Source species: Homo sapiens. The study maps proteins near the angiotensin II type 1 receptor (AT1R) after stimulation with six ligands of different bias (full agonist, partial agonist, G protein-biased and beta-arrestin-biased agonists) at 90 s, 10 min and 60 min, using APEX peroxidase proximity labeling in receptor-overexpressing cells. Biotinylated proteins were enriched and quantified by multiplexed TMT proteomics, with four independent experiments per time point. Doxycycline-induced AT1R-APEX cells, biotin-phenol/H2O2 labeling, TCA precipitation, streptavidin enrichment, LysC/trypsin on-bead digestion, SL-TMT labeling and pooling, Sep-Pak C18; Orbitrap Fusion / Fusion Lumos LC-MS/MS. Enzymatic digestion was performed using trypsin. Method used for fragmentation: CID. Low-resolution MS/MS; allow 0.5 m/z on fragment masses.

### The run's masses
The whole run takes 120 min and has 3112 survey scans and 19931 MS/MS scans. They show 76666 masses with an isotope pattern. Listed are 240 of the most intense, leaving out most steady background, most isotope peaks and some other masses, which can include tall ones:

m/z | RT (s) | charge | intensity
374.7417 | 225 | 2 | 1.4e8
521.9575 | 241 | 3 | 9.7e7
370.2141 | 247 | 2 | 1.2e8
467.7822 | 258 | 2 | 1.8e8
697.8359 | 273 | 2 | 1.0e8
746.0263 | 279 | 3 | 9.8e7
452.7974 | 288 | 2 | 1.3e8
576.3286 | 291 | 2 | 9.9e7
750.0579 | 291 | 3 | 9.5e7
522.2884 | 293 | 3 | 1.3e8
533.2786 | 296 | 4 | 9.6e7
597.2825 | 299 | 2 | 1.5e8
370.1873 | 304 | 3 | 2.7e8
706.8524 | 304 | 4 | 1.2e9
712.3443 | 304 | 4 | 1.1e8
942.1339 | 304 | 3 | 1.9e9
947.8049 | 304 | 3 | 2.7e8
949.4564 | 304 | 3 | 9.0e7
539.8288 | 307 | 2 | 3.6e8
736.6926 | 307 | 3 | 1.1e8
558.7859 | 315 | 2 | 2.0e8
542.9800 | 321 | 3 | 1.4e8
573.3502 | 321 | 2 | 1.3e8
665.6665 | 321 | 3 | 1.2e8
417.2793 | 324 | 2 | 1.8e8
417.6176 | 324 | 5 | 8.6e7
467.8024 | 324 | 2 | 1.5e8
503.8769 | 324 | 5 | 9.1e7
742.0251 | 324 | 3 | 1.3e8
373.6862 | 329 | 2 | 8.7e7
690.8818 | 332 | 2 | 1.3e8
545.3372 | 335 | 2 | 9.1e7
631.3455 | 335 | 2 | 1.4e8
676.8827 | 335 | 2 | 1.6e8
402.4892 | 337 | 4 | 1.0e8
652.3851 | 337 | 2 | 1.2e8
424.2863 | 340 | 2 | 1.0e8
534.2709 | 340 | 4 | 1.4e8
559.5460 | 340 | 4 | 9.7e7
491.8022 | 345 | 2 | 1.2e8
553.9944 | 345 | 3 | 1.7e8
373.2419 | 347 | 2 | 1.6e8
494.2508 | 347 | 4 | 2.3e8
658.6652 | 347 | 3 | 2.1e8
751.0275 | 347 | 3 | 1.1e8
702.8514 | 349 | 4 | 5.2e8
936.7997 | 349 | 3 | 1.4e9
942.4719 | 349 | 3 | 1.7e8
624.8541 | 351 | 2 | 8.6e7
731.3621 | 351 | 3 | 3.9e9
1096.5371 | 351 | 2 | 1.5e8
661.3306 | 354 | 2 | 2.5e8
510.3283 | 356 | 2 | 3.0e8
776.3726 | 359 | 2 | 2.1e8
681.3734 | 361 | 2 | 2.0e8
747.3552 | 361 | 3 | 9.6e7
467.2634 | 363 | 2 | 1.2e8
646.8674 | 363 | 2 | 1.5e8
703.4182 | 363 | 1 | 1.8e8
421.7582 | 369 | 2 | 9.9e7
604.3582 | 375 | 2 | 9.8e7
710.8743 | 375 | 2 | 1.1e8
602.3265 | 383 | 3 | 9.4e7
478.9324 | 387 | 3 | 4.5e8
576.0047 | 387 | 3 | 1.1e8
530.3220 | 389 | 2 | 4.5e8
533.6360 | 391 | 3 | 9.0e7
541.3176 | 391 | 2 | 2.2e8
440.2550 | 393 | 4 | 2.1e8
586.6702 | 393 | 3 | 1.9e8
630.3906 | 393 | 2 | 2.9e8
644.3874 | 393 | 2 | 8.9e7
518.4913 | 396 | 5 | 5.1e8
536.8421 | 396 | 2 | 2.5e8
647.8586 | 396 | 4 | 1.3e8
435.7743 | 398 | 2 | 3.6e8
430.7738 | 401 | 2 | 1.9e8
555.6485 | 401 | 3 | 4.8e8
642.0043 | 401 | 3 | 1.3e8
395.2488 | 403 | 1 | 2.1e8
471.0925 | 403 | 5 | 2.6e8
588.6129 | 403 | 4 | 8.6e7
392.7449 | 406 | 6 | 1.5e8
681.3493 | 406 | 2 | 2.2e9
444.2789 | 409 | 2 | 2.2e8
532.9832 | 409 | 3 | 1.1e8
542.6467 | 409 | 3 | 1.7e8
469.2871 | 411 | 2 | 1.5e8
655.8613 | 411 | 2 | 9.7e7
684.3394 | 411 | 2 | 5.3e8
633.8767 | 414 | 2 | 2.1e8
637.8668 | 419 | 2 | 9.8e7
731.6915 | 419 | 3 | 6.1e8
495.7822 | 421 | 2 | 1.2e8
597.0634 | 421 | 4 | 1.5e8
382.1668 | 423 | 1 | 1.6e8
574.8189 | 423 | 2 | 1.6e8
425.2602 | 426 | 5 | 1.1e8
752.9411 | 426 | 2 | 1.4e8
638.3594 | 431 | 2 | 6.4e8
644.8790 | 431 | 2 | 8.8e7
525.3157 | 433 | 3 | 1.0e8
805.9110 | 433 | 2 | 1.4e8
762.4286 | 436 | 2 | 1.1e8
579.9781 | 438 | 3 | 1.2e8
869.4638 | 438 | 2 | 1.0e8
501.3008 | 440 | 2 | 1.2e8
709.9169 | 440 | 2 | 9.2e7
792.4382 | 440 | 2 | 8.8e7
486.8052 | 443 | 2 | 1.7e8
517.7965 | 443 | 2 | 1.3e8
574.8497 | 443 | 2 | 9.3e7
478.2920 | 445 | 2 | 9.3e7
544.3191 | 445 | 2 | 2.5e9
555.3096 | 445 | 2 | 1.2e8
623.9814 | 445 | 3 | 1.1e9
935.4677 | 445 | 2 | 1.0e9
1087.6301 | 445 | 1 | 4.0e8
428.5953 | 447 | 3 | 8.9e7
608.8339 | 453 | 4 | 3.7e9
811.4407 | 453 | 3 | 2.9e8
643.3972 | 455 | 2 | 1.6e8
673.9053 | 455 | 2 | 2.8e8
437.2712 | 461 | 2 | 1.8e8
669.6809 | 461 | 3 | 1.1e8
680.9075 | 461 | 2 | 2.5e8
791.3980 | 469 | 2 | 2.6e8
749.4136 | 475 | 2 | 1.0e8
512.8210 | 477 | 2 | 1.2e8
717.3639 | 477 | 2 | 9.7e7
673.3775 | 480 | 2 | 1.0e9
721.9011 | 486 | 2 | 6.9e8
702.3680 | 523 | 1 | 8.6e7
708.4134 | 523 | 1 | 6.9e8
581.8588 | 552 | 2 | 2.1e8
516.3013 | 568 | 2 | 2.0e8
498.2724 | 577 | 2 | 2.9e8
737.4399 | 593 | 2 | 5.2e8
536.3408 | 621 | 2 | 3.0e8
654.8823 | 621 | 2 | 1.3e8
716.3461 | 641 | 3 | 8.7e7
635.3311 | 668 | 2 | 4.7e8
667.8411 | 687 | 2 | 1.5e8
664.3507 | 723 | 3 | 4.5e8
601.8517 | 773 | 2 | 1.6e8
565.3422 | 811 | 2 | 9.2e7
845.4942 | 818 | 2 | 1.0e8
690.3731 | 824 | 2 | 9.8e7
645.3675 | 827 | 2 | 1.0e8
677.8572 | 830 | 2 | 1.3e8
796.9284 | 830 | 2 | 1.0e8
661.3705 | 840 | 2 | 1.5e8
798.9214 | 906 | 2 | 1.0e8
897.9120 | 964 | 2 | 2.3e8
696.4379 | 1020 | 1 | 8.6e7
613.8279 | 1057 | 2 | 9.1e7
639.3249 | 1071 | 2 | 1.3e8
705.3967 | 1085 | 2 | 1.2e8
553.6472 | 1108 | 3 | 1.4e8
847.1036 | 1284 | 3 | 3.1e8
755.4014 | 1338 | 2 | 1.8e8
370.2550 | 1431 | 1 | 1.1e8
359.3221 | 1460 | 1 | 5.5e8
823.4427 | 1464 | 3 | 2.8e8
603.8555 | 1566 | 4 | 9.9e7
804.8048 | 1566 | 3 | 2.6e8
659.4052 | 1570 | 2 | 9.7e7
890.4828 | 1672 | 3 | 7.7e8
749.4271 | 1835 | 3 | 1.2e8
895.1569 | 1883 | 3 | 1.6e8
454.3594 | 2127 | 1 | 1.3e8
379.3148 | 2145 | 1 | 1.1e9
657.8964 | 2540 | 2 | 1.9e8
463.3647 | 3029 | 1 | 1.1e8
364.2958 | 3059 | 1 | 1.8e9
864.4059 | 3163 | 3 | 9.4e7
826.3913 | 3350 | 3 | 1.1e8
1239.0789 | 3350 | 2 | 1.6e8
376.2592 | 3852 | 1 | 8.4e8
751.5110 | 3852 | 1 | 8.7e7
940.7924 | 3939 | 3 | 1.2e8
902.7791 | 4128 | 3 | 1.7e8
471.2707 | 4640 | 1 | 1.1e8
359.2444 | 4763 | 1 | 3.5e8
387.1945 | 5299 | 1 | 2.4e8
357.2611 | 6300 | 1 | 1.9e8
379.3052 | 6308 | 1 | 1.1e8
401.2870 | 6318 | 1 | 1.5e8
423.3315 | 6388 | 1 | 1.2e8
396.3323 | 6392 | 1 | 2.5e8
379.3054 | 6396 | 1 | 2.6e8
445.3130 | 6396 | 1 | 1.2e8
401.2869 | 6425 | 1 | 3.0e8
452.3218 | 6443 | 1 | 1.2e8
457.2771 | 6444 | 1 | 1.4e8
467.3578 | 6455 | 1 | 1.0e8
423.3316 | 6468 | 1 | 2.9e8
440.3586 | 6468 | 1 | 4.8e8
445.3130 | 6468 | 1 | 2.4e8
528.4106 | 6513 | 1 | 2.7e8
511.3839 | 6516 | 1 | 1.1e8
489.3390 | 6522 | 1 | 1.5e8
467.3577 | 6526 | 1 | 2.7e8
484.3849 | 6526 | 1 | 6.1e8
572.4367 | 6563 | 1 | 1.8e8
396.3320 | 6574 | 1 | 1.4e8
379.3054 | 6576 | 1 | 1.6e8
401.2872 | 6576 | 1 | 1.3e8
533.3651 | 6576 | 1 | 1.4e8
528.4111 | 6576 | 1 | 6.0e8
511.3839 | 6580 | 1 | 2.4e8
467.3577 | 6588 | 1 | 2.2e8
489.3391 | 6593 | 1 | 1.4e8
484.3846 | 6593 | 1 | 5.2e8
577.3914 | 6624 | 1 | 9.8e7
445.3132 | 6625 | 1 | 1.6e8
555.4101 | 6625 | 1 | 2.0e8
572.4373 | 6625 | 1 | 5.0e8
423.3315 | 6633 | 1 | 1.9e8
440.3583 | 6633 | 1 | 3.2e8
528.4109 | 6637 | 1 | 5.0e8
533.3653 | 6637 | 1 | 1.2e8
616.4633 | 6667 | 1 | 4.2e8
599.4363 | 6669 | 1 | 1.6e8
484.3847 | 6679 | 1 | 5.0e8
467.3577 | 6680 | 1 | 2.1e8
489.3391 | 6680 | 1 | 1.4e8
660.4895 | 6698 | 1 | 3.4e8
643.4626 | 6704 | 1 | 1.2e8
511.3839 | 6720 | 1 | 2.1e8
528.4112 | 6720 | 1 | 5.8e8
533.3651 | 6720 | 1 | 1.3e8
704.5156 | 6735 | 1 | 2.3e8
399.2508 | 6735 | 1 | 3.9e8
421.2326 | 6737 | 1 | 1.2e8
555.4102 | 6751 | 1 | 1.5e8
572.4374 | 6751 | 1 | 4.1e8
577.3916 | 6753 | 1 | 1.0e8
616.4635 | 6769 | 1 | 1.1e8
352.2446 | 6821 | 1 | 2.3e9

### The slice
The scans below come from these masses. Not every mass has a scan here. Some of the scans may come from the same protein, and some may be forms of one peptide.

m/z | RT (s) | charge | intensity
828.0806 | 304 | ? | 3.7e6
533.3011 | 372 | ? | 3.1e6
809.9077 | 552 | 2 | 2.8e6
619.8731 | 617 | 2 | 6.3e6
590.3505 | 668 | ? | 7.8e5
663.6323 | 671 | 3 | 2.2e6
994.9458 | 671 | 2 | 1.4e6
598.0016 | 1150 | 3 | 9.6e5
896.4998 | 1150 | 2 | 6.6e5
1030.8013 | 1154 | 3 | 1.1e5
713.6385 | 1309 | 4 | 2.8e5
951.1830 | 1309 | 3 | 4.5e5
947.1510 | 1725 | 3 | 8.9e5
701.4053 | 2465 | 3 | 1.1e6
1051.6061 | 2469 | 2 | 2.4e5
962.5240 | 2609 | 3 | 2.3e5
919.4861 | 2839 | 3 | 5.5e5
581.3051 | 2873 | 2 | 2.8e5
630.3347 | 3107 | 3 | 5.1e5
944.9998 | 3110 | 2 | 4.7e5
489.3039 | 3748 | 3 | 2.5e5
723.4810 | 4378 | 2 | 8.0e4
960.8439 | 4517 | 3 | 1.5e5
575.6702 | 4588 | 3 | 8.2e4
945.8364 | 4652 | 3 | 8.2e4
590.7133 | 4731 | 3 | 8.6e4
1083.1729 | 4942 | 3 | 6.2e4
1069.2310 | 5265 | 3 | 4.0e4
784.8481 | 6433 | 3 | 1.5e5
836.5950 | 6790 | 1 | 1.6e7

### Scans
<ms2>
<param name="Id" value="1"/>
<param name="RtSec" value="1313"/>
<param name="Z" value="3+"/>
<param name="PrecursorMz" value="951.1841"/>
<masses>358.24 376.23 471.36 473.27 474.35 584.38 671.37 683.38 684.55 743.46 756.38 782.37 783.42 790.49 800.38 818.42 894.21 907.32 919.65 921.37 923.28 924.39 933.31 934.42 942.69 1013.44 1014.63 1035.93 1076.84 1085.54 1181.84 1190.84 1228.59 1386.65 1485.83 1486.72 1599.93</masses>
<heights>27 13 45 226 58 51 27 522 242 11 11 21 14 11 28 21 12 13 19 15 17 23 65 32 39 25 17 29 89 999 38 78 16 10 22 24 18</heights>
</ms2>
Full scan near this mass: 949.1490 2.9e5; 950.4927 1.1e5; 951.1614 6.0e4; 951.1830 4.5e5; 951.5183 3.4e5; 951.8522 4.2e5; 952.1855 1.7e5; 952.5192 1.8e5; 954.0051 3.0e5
Peak assignments:
376.23 → y1 +K(+229.16)
473.27 → y2 +P
683.38 → y4 +PL
782.37 → y5 +V
756.38 → b5
1013.44 → b8 +DAA
1228.59 → b10 +TN
1386.65 → b12 +SA
1485.83 → b13 +V
800.38 → b14²⁺ +L
1035.93 → b18²⁺
1085.54 → b19²⁺ +V
358.24 → y1-H2O
924.39 → b7-H2O
1076.84 → b19-NH3²⁺
474.35 → y2 13C
684.55 → y4 13C
1014.63 → b8 13C
1486.72 → b13 13C
Peptide matches:
1) (+229.16)-NANVQDAATNSAVLNENNVPLPK(+229.16) [0.90]
From: Band 4.1-like protein 5 (EPB41L5, Q9HCM4)

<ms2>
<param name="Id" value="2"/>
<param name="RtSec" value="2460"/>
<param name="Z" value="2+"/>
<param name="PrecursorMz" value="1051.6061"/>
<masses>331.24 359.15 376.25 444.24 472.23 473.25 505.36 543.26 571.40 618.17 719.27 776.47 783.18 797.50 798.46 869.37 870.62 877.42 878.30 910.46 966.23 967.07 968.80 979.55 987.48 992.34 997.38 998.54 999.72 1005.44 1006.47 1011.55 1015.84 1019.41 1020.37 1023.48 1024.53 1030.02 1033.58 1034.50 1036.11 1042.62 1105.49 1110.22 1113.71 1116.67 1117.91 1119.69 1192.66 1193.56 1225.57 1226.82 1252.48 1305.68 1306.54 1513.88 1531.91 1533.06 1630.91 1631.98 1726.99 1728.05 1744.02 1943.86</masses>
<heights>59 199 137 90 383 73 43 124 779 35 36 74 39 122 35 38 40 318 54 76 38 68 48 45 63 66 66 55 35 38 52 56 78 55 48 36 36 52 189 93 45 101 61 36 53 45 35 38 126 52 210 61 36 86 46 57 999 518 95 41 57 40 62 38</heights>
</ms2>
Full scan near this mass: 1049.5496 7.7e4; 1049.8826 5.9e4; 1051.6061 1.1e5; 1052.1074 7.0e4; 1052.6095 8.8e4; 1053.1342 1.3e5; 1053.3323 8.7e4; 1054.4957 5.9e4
Peak assignments:
376.25 → y1 +K(+229.16)
505.36 → y2 +E
618.17 → y3 +L
719.27 → y4 +T
776.47 → y5 +G
877.42 → y6 +T
992.34 → y7 +D
1105.49 → y8 +L
1192.66 → y9 +S
1305.68 → y10 +L
1531.91 → y12 +PE
1630.91 → y13 +V
1744.02 → y14 +L
359.15 → b1 +(+229.16)-E
472.23 → b2 +L
571.40 → b3 +V
797.50 → b5 +PE
910.46 → b6 +L
997.38 → b7 +S
1225.57 → b9 +LD
1513.88 → y12-H2O
979.55 → b7-H2O
331.24 → a1
444.24 → a2
543.26 → a3
1042.62 → precursor-H2O²⁺
473.25 → b2 13C
798.46 → b5 13C
878.30 → y6 13C
1193.56 → y9 13C
1306.54 → y10 13C
1533.06 → y12 13C
1631.98 → y13 13C
Peptide matches:
1) (+229.16)-ELVPELSLDTGTLEK(+229.16) [0.99]
From: Copper-transporting ATPase 1 (ATP7A, Q04656)

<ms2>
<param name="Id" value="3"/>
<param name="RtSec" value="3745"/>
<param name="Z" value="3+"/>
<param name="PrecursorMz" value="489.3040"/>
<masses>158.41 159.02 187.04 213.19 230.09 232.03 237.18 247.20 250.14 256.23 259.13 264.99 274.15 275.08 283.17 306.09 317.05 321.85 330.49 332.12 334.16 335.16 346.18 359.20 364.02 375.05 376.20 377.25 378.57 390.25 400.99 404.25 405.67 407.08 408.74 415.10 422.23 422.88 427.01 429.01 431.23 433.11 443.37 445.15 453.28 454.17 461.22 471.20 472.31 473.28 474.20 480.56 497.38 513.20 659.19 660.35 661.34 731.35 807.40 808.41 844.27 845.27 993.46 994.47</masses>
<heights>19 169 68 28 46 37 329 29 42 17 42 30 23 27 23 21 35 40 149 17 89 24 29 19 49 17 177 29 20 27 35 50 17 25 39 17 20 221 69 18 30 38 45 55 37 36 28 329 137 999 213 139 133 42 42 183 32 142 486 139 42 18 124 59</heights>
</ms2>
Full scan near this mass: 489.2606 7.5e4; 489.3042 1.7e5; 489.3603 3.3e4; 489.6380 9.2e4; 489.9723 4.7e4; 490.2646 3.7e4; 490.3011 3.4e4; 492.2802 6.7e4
Peak assignments:
376.20 → y1 +K(+229.16)
473.28 → y2 +P
237.18 → y2²⁺
513.20 → b3 +(+229.16)-IGL
660.35 → b4 +F
807.40 → b5 +F
993.46 → b6 +W
497.38 → b6²⁺
330.49 → b4²⁺ or y3²⁺
159.02 → imm W
377.25 → y1 13C
474.20 → y2 13C
661.34 → b4 13C
808.41 → b5 13C
994.47 → b6 13C
Peptide matches:
1) (+229.16)-IGLFFWPK(+229.16) [0.98]
From: Band 4.1-like protein 5 (EPB41L5, Q9HCM4) (or a close relative)

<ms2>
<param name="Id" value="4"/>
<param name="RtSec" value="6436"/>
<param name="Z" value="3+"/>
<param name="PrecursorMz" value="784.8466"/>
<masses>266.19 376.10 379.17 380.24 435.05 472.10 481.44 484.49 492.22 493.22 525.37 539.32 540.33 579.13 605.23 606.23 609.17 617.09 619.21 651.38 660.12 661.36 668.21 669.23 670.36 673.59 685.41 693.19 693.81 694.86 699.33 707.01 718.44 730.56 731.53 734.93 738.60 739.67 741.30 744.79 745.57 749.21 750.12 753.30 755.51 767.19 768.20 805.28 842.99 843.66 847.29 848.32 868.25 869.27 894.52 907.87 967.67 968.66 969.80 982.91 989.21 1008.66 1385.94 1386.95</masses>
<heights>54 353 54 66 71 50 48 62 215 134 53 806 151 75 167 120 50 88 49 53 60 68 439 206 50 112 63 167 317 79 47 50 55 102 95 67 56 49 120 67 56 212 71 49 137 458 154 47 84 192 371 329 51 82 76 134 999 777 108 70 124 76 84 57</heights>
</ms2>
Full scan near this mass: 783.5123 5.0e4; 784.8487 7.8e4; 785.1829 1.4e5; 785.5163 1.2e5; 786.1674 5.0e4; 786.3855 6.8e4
Peak assignments:
376.10 → y1 +K(+229.16)
539.32 → y2 +Y
668.21 → y3 +E
894.52 → y5 +LL
1385.94 → y10
693.81 → y10²⁺
755.51 → b5
967.67 → b7 +LV
617.09 → b10²⁺ +PPA
673.59 → b11²⁺ +I
842.99 → b14²⁺ +LLL
907.87 → b15²⁺ +E
989.21 → b16²⁺ +Y
651.38 → y3-NH3
540.33 → y2 13C
669.23 → y3 13C
968.66 → b7 13C
1386.95 → y10 13C
Peptide matches:
1) (+229.16)-VILSILVPPAILLLEYK(+229.16) [0.90]
From: Transient receptor potential cation channel subfamily M member 7 (TRPM7, Q96QT4)

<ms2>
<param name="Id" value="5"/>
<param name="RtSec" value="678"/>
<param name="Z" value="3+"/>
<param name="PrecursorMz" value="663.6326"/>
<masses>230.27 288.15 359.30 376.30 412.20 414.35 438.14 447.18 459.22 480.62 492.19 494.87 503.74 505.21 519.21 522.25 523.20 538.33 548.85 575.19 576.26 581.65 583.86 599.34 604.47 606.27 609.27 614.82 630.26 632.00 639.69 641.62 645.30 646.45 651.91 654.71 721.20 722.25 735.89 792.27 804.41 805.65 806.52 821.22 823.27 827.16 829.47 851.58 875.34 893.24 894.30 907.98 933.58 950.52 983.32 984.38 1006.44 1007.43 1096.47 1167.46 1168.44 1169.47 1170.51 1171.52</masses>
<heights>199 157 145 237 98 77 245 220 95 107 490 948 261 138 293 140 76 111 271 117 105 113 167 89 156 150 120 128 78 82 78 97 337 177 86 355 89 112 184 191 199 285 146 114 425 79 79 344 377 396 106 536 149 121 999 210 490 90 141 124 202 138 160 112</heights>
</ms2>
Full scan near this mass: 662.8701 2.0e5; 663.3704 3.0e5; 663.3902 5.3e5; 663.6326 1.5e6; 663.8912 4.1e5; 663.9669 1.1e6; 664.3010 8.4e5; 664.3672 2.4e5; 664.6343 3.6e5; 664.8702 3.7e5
Peak assignments:
288.15 → y2 +LR
359.30 → y3 +A
519.21 → y4 +C(+57.02)
823.27 → y7 +C(+57.02)GS
412.20 → y7²⁺
983.32 → y8 +C(+57.02)
1096.47 → y9 +I
548.85 → y9²⁺
599.34 → y10²⁺ +T
792.27 → b6
893.24 → b7 +T
1006.44 → b8 +I
503.74 → b8²⁺
583.86 → b9²⁺ +C(+57.02)
735.89 → b12²⁺ +C(+57.02)GS
851.58 → b14²⁺ +C(+57.02)A
907.98 → b15²⁺ +L
875.34 → b7-H2O
494.87 → b8-H2O²⁺
654.71 → b10-H2O²⁺
492.19 → b2 or y8²⁺
606.27 → y5 or b4
721.20 → b5 or y13²⁺
894.30 → b7 13C
984.38 → y8 13C
1007.43 → b8 13C
Peptide matches:
1) (+229.16)-FDGGDATIC(+57.02)C(+57.02)GSC(+57.02)ALR [0.99]
From: Protein shisa-2 homolog (SHISA2, Q6UWI4)

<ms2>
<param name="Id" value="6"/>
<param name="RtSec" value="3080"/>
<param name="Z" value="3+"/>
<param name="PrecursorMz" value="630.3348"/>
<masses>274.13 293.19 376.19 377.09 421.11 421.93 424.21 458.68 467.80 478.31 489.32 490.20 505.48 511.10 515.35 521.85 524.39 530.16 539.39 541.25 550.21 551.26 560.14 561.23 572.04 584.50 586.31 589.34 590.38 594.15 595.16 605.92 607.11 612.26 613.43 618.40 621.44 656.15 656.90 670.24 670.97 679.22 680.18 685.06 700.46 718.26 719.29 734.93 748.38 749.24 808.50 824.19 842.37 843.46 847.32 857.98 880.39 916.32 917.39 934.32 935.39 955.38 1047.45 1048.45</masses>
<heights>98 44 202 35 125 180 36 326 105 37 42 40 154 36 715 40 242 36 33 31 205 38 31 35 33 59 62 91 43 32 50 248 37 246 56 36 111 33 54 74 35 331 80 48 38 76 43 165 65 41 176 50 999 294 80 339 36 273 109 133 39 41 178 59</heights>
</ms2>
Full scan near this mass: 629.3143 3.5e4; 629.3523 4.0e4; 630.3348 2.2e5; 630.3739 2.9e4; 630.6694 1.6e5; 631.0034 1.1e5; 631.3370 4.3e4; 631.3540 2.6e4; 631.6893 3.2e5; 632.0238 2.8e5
Peak assignments:
274.13 → y2 +VR
421.11 → y3 +F
550.21 → y4 +E
679.22 → y5 +E
842.37 → y6 +Y
421.93 → y6²⁺
955.38 → y7 +I
478.31 → y7²⁺
521.85 → y8²⁺ +S
586.31 → y9²⁺ +E
589.34 → b3 +(+229.16)-IFV
718.26 → b4 +E
847.32 → b5 +E
934.32 → b6 +S
467.80 → b6²⁺
1047.45 → b7 +I
524.39 → b7²⁺
605.92 → b8²⁺ +Y
670.24 → b9²⁺ +E
734.93 → b10²⁺ +E
808.50 → b11²⁺ +F
857.98 → b12²⁺ +V
458.68 → b6-H2O²⁺
515.35 → b7-H2O²⁺
561.23 → a3
551.26 → y4 13C
590.38 → b3 13C
680.18 → y5 13C
719.29 → b4 13C
843.46 → y6 13C
935.39 → b6 13C
1048.45 → b7 13C
Peptide matches:
1) (+229.16)-IFVEESIYEEFVR [0.99]
From: Retinal dehydrogenase 2 (ALDH1A2, O94788)

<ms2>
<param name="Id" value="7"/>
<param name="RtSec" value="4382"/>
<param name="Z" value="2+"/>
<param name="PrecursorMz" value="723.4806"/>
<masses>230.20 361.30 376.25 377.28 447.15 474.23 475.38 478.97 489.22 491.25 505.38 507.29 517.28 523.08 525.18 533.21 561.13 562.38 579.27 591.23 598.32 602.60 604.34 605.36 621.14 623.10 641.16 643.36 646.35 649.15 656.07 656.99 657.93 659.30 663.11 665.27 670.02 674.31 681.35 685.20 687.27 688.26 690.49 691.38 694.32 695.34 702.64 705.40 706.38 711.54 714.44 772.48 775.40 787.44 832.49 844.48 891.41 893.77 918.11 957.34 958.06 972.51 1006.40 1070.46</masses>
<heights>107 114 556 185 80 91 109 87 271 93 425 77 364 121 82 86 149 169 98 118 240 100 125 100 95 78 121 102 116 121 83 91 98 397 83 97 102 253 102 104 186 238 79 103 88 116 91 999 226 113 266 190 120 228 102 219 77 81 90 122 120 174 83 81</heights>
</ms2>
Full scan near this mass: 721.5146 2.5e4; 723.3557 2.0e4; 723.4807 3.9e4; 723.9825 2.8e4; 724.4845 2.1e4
Peak assignments:
376.25 → y1 +K(+229.16)
489.22 → y2 +L
659.30 → y4 +GI
772.48 → y5 +L
972.51 → y7 +SL
474.23 → b2 +(+229.16)-ML
561.13 → b3 +S
674.31 → b4 +L
787.44 → b5 +L
844.48 → b6 +G
957.34 → b7 +I
1070.46 → b8 +L
533.21 → a3
714.44 → precursor-H2O²⁺
377.28 → y1 13C
Peptide matches:
1) (+229.16)-MLSLLGILK(+229.16) [0.99]
From: Intraflagellar transport protein 81 homolog (IFT81, Q8WYA0)

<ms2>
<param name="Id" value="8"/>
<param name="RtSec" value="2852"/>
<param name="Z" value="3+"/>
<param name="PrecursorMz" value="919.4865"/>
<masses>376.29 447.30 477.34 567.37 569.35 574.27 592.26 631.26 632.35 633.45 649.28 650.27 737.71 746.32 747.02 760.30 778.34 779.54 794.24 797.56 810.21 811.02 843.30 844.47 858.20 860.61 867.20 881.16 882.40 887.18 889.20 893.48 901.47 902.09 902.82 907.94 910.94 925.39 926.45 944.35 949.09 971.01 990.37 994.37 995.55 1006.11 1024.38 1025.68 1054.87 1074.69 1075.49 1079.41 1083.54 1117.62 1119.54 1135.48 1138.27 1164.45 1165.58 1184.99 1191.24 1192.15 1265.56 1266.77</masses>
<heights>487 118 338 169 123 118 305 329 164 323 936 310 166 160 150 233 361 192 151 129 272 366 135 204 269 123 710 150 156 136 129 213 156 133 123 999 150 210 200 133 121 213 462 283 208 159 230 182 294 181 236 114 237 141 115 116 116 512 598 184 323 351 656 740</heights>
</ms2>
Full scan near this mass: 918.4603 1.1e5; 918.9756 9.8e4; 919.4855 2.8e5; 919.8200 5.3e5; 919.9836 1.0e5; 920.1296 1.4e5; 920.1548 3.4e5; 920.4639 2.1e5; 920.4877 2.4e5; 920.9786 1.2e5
Peak assignments:
376.29 → y1 +K(+229.16)
477.34 → y2 +T
592.26 → y3 +D
649.28 → y4 +G
778.34 → y5 +E
925.39 → y6 +F
1024.38 → y7 +V
569.35 → y8²⁺ +L
746.32 → y12²⁺
882.40 → y15²⁺ +GLT
631.26 → b4
794.24 → b5 +Y
994.37 → b7 +SL
1164.45 → b9 +GL
1265.56 → b10 +T
867.20 → b15²⁺
990.37 → b17²⁺ +VF
1191.24 → b21²⁺
574.27 → y3-H2O
760.30 → y5-H2O
1119.54 → y8-H2O
632.35 → b4 13C
650.27 → y4 13C
779.54 → y5 13C
995.55 → b7 13C
Peptide matches:
1) (+229.16)-DGNDYSLGLTPTGVLVFEGDTK(+229.16) [0.99]
From: Band 4.1-like protein 5 (EPB41L5, Q9HCM4)

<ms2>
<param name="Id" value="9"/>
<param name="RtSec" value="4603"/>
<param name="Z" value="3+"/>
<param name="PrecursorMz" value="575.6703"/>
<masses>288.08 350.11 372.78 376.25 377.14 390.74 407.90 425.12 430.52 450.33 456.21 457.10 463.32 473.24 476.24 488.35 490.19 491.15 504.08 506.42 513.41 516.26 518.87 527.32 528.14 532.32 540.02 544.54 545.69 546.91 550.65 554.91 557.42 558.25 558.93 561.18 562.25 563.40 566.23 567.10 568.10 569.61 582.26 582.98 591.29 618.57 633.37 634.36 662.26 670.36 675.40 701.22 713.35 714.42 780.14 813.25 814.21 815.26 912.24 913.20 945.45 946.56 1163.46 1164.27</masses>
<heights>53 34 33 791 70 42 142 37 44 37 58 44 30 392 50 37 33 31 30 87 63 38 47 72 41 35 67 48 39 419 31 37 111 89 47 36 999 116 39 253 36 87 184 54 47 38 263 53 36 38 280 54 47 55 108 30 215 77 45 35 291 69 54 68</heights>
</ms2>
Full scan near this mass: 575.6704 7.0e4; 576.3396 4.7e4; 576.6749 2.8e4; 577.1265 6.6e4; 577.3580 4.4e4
Peak assignments:
376.25 → y1 +K(+229.16)
562.25 → y2 +W
633.37 → y3 +A
780.14 → y4 +F
456.21 → y5²⁺ +M
701.22 → b4
814.21 → b5 +L
407.90 → b5²⁺
945.45 → b6 +M
473.24 → b6²⁺
546.91 → b7²⁺ +F
1163.46 → b8 +A
582.26 → b8²⁺
675.40 → b9²⁺ +W
377.14 → y1 13C
563.40 → y2 13C
634.36 → y3 13C
815.26 → b5 13C
946.56 → b6 13C
Peptide matches:
1) (+229.16)-NFPLLMFAWK(+229.16) [0.99]
From: Retinal dehydrogenase 2 (ALDH1A2, O94788)

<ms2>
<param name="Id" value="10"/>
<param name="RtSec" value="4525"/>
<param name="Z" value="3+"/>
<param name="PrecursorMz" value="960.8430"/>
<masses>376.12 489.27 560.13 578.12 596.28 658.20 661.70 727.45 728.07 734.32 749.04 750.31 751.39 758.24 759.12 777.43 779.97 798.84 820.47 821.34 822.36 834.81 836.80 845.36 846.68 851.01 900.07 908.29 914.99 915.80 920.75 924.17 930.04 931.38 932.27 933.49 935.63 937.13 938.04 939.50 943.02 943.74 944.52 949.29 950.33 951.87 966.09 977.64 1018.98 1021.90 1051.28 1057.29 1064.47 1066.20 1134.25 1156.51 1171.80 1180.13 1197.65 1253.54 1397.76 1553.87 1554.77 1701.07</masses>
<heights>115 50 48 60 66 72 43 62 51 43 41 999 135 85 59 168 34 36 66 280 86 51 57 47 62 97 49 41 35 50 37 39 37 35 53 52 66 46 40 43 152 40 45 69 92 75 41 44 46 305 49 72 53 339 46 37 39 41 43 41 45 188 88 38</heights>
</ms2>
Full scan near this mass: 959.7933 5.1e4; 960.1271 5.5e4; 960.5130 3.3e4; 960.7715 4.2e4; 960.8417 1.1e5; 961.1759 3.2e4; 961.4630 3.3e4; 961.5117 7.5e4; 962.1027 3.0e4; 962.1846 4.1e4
Peak assignments:
376.12 → y1 +K(+229.16)
596.28 → y3 +GY
750.31 → y5 +PG
821.34 → y6 +A
950.33 → y7 +E
658.20 → b3 +(+229.16)-LEW
1197.65 → b8
1397.76 → b10 +AE
1553.87 → b12 +GV
777.43 → b12²⁺
851.01 → b13²⁺ +F
966.09 → b15²⁺ +ET
1066.20 → b17²⁺ +EA
1021.90 → b16-H2O²⁺
751.39 → y5 13C
822.36 → y6 13C
1554.77 → b12 13C
Peptide matches:
1) (+229.16)-LEWPLTEVAEGVFETEAPGGYK(+229.16) [0.99]
From: Glyoxalase domain-containing protein 4 (GLOD4, Q9HC38)

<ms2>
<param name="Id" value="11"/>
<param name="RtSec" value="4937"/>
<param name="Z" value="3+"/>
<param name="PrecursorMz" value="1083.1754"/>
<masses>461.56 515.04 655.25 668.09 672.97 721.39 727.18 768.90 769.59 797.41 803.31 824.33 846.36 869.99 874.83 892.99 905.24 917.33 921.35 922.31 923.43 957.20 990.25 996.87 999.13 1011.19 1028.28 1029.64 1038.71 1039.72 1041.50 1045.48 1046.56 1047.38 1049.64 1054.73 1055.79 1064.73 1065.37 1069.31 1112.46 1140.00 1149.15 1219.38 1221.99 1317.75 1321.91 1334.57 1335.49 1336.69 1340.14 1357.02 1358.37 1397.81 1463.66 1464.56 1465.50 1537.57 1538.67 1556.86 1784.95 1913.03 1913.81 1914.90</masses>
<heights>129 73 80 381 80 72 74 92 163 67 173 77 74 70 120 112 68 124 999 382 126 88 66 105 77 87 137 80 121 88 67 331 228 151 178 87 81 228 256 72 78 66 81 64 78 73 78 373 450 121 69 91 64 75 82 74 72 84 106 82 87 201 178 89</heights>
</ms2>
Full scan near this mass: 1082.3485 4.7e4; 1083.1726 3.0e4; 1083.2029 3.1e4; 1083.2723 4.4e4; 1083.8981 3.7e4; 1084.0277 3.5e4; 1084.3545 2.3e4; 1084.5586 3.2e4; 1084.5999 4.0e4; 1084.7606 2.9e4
Peak assignments:
727.18 → y6
824.33 → y7 +P
921.35 → y8 +P
461.56 → y8²⁺
1334.57 → y12
668.09 → y12²⁺
1463.66 → y13 +E
846.36 → y15²⁺ +DL
1028.28 → y18²⁺ +ESF
1335.49 → y23²⁺
803.31 → b5
1045.48 → b7 +LE
1913.03 → b14
957.20 → b14²⁺
1317.75 → b22²⁺
1219.38 → y11-H2O
922.31 → y8 13C
1046.56 → b7 13C
1464.56 → y13 13C
Peptide matches:
1) (+229.16)-MSEIILEFESFDLEPDSNPPGGMFC(+57.02)R selected as M+1 [0.90]
From: Neuropilin-1 (NRP1, O14786)

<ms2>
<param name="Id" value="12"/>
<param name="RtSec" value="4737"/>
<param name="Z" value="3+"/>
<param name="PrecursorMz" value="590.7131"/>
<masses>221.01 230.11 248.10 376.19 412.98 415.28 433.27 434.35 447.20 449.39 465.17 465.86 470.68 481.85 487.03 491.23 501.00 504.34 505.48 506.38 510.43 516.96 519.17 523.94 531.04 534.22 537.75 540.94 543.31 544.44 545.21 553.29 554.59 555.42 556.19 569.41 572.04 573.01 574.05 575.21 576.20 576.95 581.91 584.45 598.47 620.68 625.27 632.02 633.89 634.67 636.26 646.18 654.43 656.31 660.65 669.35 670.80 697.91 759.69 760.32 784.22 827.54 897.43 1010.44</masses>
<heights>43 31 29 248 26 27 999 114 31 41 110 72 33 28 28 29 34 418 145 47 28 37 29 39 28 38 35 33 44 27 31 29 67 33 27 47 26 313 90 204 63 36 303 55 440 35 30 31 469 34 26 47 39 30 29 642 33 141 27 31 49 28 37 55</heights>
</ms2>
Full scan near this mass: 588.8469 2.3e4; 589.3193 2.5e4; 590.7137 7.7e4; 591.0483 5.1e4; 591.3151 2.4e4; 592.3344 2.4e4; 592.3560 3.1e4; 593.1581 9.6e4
Peak assignments:
376.19 → y1 +K(+229.16)
433.27 → y2 +G
504.34 → y3 +A
575.21 → y4 +A
646.18 → y5 +A
760.32 → y6 +N
670.80 → y11²⁺
543.31 → b3 +(+229.16)-SII
656.31 → b4 +L
897.43 → b6 +QL
1010.44 → b7 +L
598.47 → b9²⁺ +NA
633.89 → b10²⁺ +A
669.35 → b11²⁺ +A
697.91 → b12²⁺ +G
434.35 → y2 13C
505.48 → y3 13C
576.20 → y4 13C
Peptide matches:
1) (+229.16)-SIILQLLNAAAGK(+229.16) [0.99]
From: Mitogen-activated protein kinase kinase kinase 4 (MAP3K4, Q9Y6R4)

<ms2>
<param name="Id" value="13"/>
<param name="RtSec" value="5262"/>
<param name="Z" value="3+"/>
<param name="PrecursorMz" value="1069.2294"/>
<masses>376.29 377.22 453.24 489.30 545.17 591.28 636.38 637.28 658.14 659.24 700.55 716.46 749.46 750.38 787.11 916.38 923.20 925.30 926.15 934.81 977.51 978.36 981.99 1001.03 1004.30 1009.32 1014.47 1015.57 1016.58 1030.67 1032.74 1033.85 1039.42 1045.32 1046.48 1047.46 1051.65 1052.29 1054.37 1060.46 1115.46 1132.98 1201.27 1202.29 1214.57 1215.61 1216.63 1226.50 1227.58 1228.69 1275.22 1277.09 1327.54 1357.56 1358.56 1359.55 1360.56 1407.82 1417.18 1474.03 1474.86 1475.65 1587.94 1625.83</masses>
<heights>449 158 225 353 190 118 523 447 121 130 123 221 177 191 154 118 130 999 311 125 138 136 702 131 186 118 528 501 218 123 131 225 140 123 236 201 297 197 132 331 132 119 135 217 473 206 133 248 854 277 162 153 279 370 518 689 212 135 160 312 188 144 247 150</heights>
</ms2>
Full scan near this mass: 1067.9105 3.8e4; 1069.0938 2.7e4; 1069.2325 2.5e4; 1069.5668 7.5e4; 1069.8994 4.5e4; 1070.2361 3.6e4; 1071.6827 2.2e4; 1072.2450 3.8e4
Peak assignments:
376.29 → y1 +K(+229.16)
489.30 → y2 +L
636.38 → y3 +F
749.46 → y4 +I
977.51 → y6 +DL
925.30 → y15²⁺
981.99 → y16²⁺ +L
1046.48 → y17²⁺ +E
545.17 → b4
658.14 → b5 +L
1014.47 → b8 +ENL
1115.46 → b9 +T
1357.56 → b11 +EL
1359.55 → b24²⁺
1201.27 → y20-H2O²⁺
1226.50 → b10-H2O
377.22 → y1 13C
Peptide matches:
1) (+42.01)-M(+15.99)QQVLENLTELPSSTGAEEIDLIFLK(+229.16) [0.90]
From: Protein PALS2 (PALS2, Q9NZW5)

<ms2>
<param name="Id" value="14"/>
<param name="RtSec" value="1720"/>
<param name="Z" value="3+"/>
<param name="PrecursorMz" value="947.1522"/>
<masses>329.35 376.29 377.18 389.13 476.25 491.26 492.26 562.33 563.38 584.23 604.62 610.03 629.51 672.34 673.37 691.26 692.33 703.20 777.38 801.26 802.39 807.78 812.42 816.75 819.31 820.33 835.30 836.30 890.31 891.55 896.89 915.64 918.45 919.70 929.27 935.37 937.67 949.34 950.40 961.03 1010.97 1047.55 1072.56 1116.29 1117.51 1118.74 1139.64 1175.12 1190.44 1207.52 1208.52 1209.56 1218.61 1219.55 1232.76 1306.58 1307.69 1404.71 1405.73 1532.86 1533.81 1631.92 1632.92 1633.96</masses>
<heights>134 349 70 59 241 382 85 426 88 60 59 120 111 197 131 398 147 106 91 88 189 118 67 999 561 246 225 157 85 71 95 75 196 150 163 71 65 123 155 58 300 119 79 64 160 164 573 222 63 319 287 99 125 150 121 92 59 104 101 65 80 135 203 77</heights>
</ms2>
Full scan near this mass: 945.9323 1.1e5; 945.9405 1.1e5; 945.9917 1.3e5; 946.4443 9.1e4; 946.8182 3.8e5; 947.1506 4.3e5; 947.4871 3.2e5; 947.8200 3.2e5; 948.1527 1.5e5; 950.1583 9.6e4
Peak assignments:
376.29 → y1 +K(+229.16)
491.26 → y2 +D
562.33 → y3 +A
691.26 → y4 +E
819.31 → y5 +Q
918.45 → y6 +V
1207.52 → y8 +C(+57.02)E
604.62 → y8²⁺
1306.58 → y9 +V
329.35 → b1 +(+229.16)-V
476.25 → b2 +F
672.34 → b4 +PV
835.30 → b5 +Y
950.40 → b6 +N(+0.98)
1118.74 → b8 +PA
1219.55 → b9 +T
703.20 → b11²⁺ +GE
1533.81 → b12 +Q
1632.92 → b13 +V
816.75 → b13²⁺
1010.97 → b16²⁺ +C(+57.02)EV
1139.64 → b18²⁺ +QE
1175.12 → b19²⁺ +A
1232.76 → b20²⁺ +D
1190.44 → y8-NH3
807.78 → b13-H2O²⁺
896.89 → y14²⁺ or b14²⁺
1047.55 → y7 or b7
377.18 → y1 13C
492.26 → y2 13C
563.38 → y3 13C
692.33 → y4 13C
820.33 → y5 13C
1208.52 → y8 13C
1307.69 → y9 13C
1633.96 → b13 13C
Peptide matches:
1) (+229.16)-VFPVYN(+0.98)PATGEQVC(+57.02)EVQEADK(+229.16) [0.40]
2) (+229.16)-VFPVYNPATGEQ(+0.98)VC(+57.02)EVQEADK(+229.16) [0.25]
3) (+229.16)-VFPVYNPATGEQVC(+57.02)EVQEADK(+229.16) selected as M+1 [0.10]
From: Retinal dehydrogenase 2 (ALDH1A2, O94788), if the peptide is right

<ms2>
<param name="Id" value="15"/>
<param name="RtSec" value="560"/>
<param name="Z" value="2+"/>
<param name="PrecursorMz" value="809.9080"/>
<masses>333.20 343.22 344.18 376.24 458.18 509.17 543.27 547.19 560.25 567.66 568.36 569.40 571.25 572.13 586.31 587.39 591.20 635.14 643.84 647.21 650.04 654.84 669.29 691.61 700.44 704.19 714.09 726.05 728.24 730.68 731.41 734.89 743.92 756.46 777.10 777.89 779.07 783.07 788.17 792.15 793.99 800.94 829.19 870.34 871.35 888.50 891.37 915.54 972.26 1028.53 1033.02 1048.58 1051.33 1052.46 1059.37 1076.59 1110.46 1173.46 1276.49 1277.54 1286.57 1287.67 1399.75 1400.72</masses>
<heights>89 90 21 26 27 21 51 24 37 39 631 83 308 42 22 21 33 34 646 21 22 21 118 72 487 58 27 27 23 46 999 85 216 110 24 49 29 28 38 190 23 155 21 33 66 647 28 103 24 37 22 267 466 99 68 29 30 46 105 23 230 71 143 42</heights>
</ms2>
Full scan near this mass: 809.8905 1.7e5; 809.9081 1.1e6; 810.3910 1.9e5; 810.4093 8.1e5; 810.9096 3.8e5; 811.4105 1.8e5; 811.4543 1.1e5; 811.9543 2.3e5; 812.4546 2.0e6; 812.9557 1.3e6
Peak assignments:
333.20 → y3 +ISN
560.25 → y5 +NI
888.50 → y9
1048.58 → y10 +C(+57.02)
458.18 → b2 +(+229.16)-NN
571.25 → b3 +L
731.41 → b4 +C(+57.02)
915.54 → b6 +PS
1059.37 → b8 +GS
1173.46 → b9 +N
1286.57 → b10 +I
1399.75 → b11 +I
870.34 → y9-H2O
871.35 → y9-NH3
800.94 → precursor-H2O²⁺
572.13 → b3 13C
1287.67 → b10 13C
1400.72 → b11 13C
Peptide matches:
1) (+229.16)-NNLC(+57.02)PSGSNIISN [0.99]
From: CD81 antigen (CD81, P60033)

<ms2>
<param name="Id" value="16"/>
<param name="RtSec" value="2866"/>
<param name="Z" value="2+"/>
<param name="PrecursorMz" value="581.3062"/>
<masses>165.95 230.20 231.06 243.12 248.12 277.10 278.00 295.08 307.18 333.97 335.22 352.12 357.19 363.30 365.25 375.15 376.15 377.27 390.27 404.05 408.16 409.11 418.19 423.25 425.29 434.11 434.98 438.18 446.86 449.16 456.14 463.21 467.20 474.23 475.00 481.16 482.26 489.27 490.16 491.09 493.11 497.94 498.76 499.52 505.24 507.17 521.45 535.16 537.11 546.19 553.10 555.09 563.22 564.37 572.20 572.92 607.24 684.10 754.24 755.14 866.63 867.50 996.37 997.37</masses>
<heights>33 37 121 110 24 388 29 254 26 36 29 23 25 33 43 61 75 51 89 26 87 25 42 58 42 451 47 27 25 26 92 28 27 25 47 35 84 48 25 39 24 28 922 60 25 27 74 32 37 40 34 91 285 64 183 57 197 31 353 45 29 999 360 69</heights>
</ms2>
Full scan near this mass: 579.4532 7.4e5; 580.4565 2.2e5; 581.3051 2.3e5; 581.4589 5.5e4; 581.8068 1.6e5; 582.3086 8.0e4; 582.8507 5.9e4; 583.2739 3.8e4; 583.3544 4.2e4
Peak assignments:
165.95 → y1 +F
295.08 → y2 +E
408.16 → y3 +I
555.09 → y4 +F
607.24 → b3 +(+229.16)-DYV
754.24 → b4 +F
867.50 → b5 +I
996.37 → b6 +E
277.10 → y2-H2O
390.27 → y3-H2O
537.11 → y4-H2O
572.20 → precursor-H2O²⁺
409.11 → y3 13C
755.14 → b4 13C
997.37 → b6 13C
Peptide matches:
1) (+229.16)-DYVFIEF [0.95]
From: Prostaglandin E synthase 3 (PTGES3, Q15185)

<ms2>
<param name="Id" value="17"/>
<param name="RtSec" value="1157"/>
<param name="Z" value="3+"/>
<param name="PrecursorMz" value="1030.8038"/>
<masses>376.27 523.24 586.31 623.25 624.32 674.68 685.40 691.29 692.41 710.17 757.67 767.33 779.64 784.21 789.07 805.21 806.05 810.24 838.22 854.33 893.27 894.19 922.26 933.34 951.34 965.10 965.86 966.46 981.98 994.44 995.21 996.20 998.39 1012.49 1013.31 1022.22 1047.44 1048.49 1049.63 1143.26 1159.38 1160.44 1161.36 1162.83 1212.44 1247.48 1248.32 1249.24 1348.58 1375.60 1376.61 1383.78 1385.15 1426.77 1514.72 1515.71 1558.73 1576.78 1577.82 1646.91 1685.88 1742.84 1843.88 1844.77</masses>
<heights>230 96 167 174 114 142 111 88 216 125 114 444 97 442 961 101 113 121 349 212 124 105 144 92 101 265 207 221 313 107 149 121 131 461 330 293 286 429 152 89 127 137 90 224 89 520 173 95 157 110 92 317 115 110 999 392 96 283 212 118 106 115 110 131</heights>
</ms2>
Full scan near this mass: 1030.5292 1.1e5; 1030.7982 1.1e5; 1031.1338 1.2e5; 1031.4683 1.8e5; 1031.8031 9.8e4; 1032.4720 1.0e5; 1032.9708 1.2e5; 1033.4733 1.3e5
Peak assignments:
623.25 → y6
710.17 → y7 +S
767.33 → y8 +G
838.22 → y9 +A
951.34 → y10 +L
1247.48 → y14
1348.58 → y15 +T
674.68 → y15²⁺
1576.78 → y17 +PM
789.07 → y17²⁺
854.33 → y18²⁺ +M
692.41 → b5
1048.49 → b9
1383.78 → b12 +DGY
1514.72 → b13 +M
1742.84 → b15 +PM
1843.88 → b16 +T
1162.83 → b22²⁺
376.27 → a2
933.34 → b8 or y10-H2O
1022.22 → y21²⁺ or y11
1049.63 → b9 13C
1248.32 → y14 13C
1515.71 → b13 13C
1577.82 → y17 13C
1844.77 → b16 13C
Peptide matches:
1) (+229.16)-SSSSNLGADDGYMPMTPGAALAGSGSGSC(+57.02)R [0.90]
From: Insulin receptor substrate 2 (IRS2, Q9Y4H2)

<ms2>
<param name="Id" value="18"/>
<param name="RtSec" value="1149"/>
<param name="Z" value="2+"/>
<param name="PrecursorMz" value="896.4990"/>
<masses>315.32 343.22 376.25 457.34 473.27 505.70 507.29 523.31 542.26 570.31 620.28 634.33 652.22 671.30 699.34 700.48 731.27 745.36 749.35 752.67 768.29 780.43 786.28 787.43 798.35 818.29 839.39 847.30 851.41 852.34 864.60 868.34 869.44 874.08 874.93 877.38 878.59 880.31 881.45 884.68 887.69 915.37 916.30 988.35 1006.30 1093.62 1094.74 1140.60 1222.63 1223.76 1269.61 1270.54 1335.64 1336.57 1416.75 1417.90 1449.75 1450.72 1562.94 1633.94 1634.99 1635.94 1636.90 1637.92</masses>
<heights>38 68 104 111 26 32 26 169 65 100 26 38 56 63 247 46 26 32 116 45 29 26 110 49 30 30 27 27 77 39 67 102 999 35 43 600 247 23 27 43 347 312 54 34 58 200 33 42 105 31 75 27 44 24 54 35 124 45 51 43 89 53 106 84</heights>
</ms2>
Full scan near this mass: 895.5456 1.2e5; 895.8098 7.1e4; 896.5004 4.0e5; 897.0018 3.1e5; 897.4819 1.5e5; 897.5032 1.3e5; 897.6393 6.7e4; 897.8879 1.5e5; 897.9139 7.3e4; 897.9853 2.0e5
Peak assignments:
376.25 → y1 +K(+229.16)
523.31 → y2 +F
652.22 → y3 +E
780.43 → y4 +Q
877.38 → y5 +P
1093.62 → y7 +SE
1222.63 → y8 +E
1335.64 → y9 +L
1449.75 → y10 +N
343.22 → b1 +(+229.16)-I
457.34 → b2 +N
570.31 → b3 +L
699.34 → b4 +E
786.28 → b5 +S
915.37 → b6 +E
1140.60 → b8 +PQ
1269.61 → b9 +E
1416.75 → b10 +F
634.33 → y3-H2O
315.32 → a1
542.26 → a3
671.30 → a4
887.69 → precursor-H2O²⁺
700.48 → b4 13C
787.43 → b5 13C
916.30 → b6 13C
1094.74 → y7 13C
1223.76 → y8 13C
1270.54 → b9 13C
1336.57 → y9 13C
1417.90 → b10 13C
1450.72 → y10 13C
Peptide matches:
1) (+229.16)-INLESEPQEFK(+229.16) [0.99]
From: Isoform 2 of PDZ and LIM domain protein 3 (PDLIM3, Q53GG5-2) (or a close relative)

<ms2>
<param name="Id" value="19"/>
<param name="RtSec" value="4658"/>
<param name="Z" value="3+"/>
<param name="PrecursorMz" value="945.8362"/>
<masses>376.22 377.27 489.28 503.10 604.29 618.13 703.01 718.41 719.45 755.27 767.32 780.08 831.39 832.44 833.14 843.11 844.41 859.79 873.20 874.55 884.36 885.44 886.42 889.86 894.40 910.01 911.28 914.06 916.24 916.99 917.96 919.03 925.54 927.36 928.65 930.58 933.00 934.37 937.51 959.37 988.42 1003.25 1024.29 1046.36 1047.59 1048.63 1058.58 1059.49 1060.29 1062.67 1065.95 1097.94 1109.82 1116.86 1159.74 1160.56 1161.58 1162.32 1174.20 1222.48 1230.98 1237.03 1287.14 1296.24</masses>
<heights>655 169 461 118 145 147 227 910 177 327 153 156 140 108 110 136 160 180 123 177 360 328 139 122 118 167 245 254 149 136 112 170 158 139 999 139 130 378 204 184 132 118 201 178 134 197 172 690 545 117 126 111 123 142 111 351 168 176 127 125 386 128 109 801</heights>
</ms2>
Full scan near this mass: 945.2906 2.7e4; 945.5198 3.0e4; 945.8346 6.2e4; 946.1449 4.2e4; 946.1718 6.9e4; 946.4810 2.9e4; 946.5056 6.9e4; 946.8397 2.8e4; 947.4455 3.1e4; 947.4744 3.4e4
Peak assignments:
376.22 → y1 +K(+229.16)
489.28 → y2 +L
604.29 → y3 +D
718.41 → y4 +N
831.39 → y5 +I
1058.58 → y7 +IN
1097.94 → y16²⁺
755.27 → b5
884.36 → b6 +E
1160.56 → b8 +YI
703.01 → b10²⁺ +DE
767.32 → b11²⁺ +E
889.86 → b13²⁺ +ED
1003.25 → b15²⁺ +IN
1059.49 → b16²⁺ +I
1174.20 → b18²⁺ +ND
1230.98 → b19²⁺ +L
377.27 → y1 13C
719.45 → y4 13C
1161.58 → b8 13C
Peptide matches:
1) (+229.16)-ALDLLEYIDEEEDININDLK(+229.16) [0.99]
From: Nuclear pore complex protein Nup133 (NUP133, Q8WUM0)

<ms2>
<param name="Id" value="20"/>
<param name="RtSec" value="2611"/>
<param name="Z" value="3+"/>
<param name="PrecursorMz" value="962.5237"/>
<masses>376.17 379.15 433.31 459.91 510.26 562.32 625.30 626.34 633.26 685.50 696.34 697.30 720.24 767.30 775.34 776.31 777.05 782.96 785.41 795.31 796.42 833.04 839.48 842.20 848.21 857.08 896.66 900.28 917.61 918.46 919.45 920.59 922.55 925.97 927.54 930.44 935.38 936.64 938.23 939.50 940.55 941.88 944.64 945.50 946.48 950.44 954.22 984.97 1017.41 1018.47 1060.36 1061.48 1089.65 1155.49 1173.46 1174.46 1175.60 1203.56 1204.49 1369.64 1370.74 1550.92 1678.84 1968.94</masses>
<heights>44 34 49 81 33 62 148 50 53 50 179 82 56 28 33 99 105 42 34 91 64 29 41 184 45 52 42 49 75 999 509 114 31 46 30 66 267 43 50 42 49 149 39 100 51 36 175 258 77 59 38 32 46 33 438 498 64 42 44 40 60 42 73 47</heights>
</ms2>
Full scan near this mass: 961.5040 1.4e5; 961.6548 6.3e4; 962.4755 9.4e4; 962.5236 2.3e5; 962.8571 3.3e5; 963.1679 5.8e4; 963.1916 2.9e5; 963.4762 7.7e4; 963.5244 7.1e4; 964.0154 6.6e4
Peak assignments:
376.17 → y1 +K(+229.16)
562.32 → y3 +EG
633.26 → y4 +A
720.24 → y5 +S
918.46 → y7 +PT
459.91 → y7²⁺
1017.41 → y8 +V
1203.56 → y10 +DA
857.08 → y15²⁺
1060.36 → b8
1173.46 → b9 +I
1369.64 → b11 +PV
785.41 → b13²⁺ +SL
842.20 → b14²⁺ +I
935.38 → b16²⁺ +DA
984.97 → b17²⁺ +V
1155.49 → b9-H2O
776.31 → b13-H2O²⁺
833.04 → b14-H2O²⁺
925.97 → b16-H2O²⁺
919.45 → y7 13C
1018.47 → y8 13C
1061.48 → b8 13C
Peptide matches:
1) (+229.16)-GSSLQNDEIPVSLIDAVPTSAEGK(+229.16) [0.90]
From: FERM and PDZ domain-containing protein 4 (FRMPD4, Q14CM0)

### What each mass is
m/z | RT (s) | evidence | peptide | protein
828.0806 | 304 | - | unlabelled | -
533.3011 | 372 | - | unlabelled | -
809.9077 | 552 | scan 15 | (+229.16)-NNLC(+57.02)PSGSNIISN | CD81
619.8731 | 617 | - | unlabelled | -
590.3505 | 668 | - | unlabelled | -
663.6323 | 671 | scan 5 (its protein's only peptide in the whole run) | (+229.16)-FDGGDATIC(+57.02)C(+57.02)GSC(+57.02)ALR | SHISA2 (rests on one peptide)
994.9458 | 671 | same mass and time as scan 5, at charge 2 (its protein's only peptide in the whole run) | (+229.16)-FDGGDATIC(+57.02)C(+57.02)GSC(+57.02)ALR | SHISA2 (rests on one peptide)
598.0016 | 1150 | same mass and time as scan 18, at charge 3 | (+229.16)-INLESEPQEFK(+229.16) | PDLIM3 (or a close relative)
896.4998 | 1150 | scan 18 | (+229.16)-INLESEPQEFK(+229.16) | PDLIM3 (or a close relative)
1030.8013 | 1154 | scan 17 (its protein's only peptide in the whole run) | (+229.16)-SSSSNLGADDGYMPMTPGAALAGSGSGSC(+57.02)R | IRS2 (rests on one peptide)
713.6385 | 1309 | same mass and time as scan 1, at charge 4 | (+229.16)-NANVQDAATNSAVLNENNVPLPK(+229.16) | EPB41L5
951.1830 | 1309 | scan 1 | (+229.16)-NANVQDAATNSAVLNENNVPLPK(+229.16) | EPB41L5
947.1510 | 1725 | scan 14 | (+229.16)-VFPVYN(+0.98)PATGEQVC(+57.02)EVQEADK(+229.16) (only a guess) | ALDH1A2, if the peptide is right
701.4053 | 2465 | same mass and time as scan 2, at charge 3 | (+229.16)-ELVPELSLDTGTLEK(+229.16) | ATP7A
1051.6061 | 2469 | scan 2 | (+229.16)-ELVPELSLDTGTLEK(+229.16) | ATP7A
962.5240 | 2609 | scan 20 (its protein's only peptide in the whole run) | (+229.16)-GSSLQNDEIPVSLIDAVPTSAEGK(+229.16) | FRMPD4 (rests on one peptide)
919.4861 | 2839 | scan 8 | (+229.16)-DGNDYSLGLTPTGVLVFEGDTK(+229.16) | EPB41L5
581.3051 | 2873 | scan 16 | (+229.16)-DYVFIEF | PTGES3
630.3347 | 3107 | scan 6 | (+229.16)-IFVEESIYEEFVR | ALDH1A2
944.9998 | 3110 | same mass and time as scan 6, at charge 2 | (+229.16)-IFVEESIYEEFVR | ALDH1A2
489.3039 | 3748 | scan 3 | (+229.16)-IGLFFWPK(+229.16) | EPB41L5 (or a close relative)
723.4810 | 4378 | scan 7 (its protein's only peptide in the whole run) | (+229.16)-MLSLLGILK(+229.16) | IFT81 (rests on one peptide)
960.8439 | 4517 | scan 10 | (+229.16)-LEWPLTEVAEGVFETEAPGGYK(+229.16) | GLOD4
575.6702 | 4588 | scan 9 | (+229.16)-NFPLLMFAWK(+229.16) | ALDH1A2
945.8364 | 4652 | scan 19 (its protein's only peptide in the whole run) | (+229.16)-ALDLLEYIDEEEDININDLK(+229.16) | NUP133 (rests on one peptide)
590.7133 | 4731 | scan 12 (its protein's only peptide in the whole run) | (+229.16)-SIILQLLNAAAGK(+229.16) | MAP3K4 (rests on one peptide)
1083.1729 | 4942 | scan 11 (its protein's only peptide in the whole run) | (+229.16)-MSEIILEFESFDLEPDSNPPGGMFC(+57.02)R selected as M+1 | NRP1 (rests on one peptide)
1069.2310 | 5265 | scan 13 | (+42.01)-M(+15.99)QQVLENLTELPSSTGAEEIDLIFLK(+229.16) | PALS2
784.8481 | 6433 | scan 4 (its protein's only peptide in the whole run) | (+229.16)-VILSILVPPAILLLEYK(+229.16) | TRPM7 (rests on one peptide)
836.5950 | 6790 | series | likely a PEG-type polymer or detergent, one of a series with steps of C2H4O | -

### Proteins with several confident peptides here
- Scans 1, 3 and 8: 3 peptides of Band 4.1-like protein 5 (EPB41L5, Q9HCM4). These scans cover residues 241-270 and 588-610 of its 733 residues. 1 of the peptides could also come from a close relative.
- Scans 6 and 9: 2 peptides of Retinal dehydrogenase 2 (ALDH1A2, O94788). These scans cover residues 187-196 and 326-338 of its 518 residues. Scan 14 may belong here too.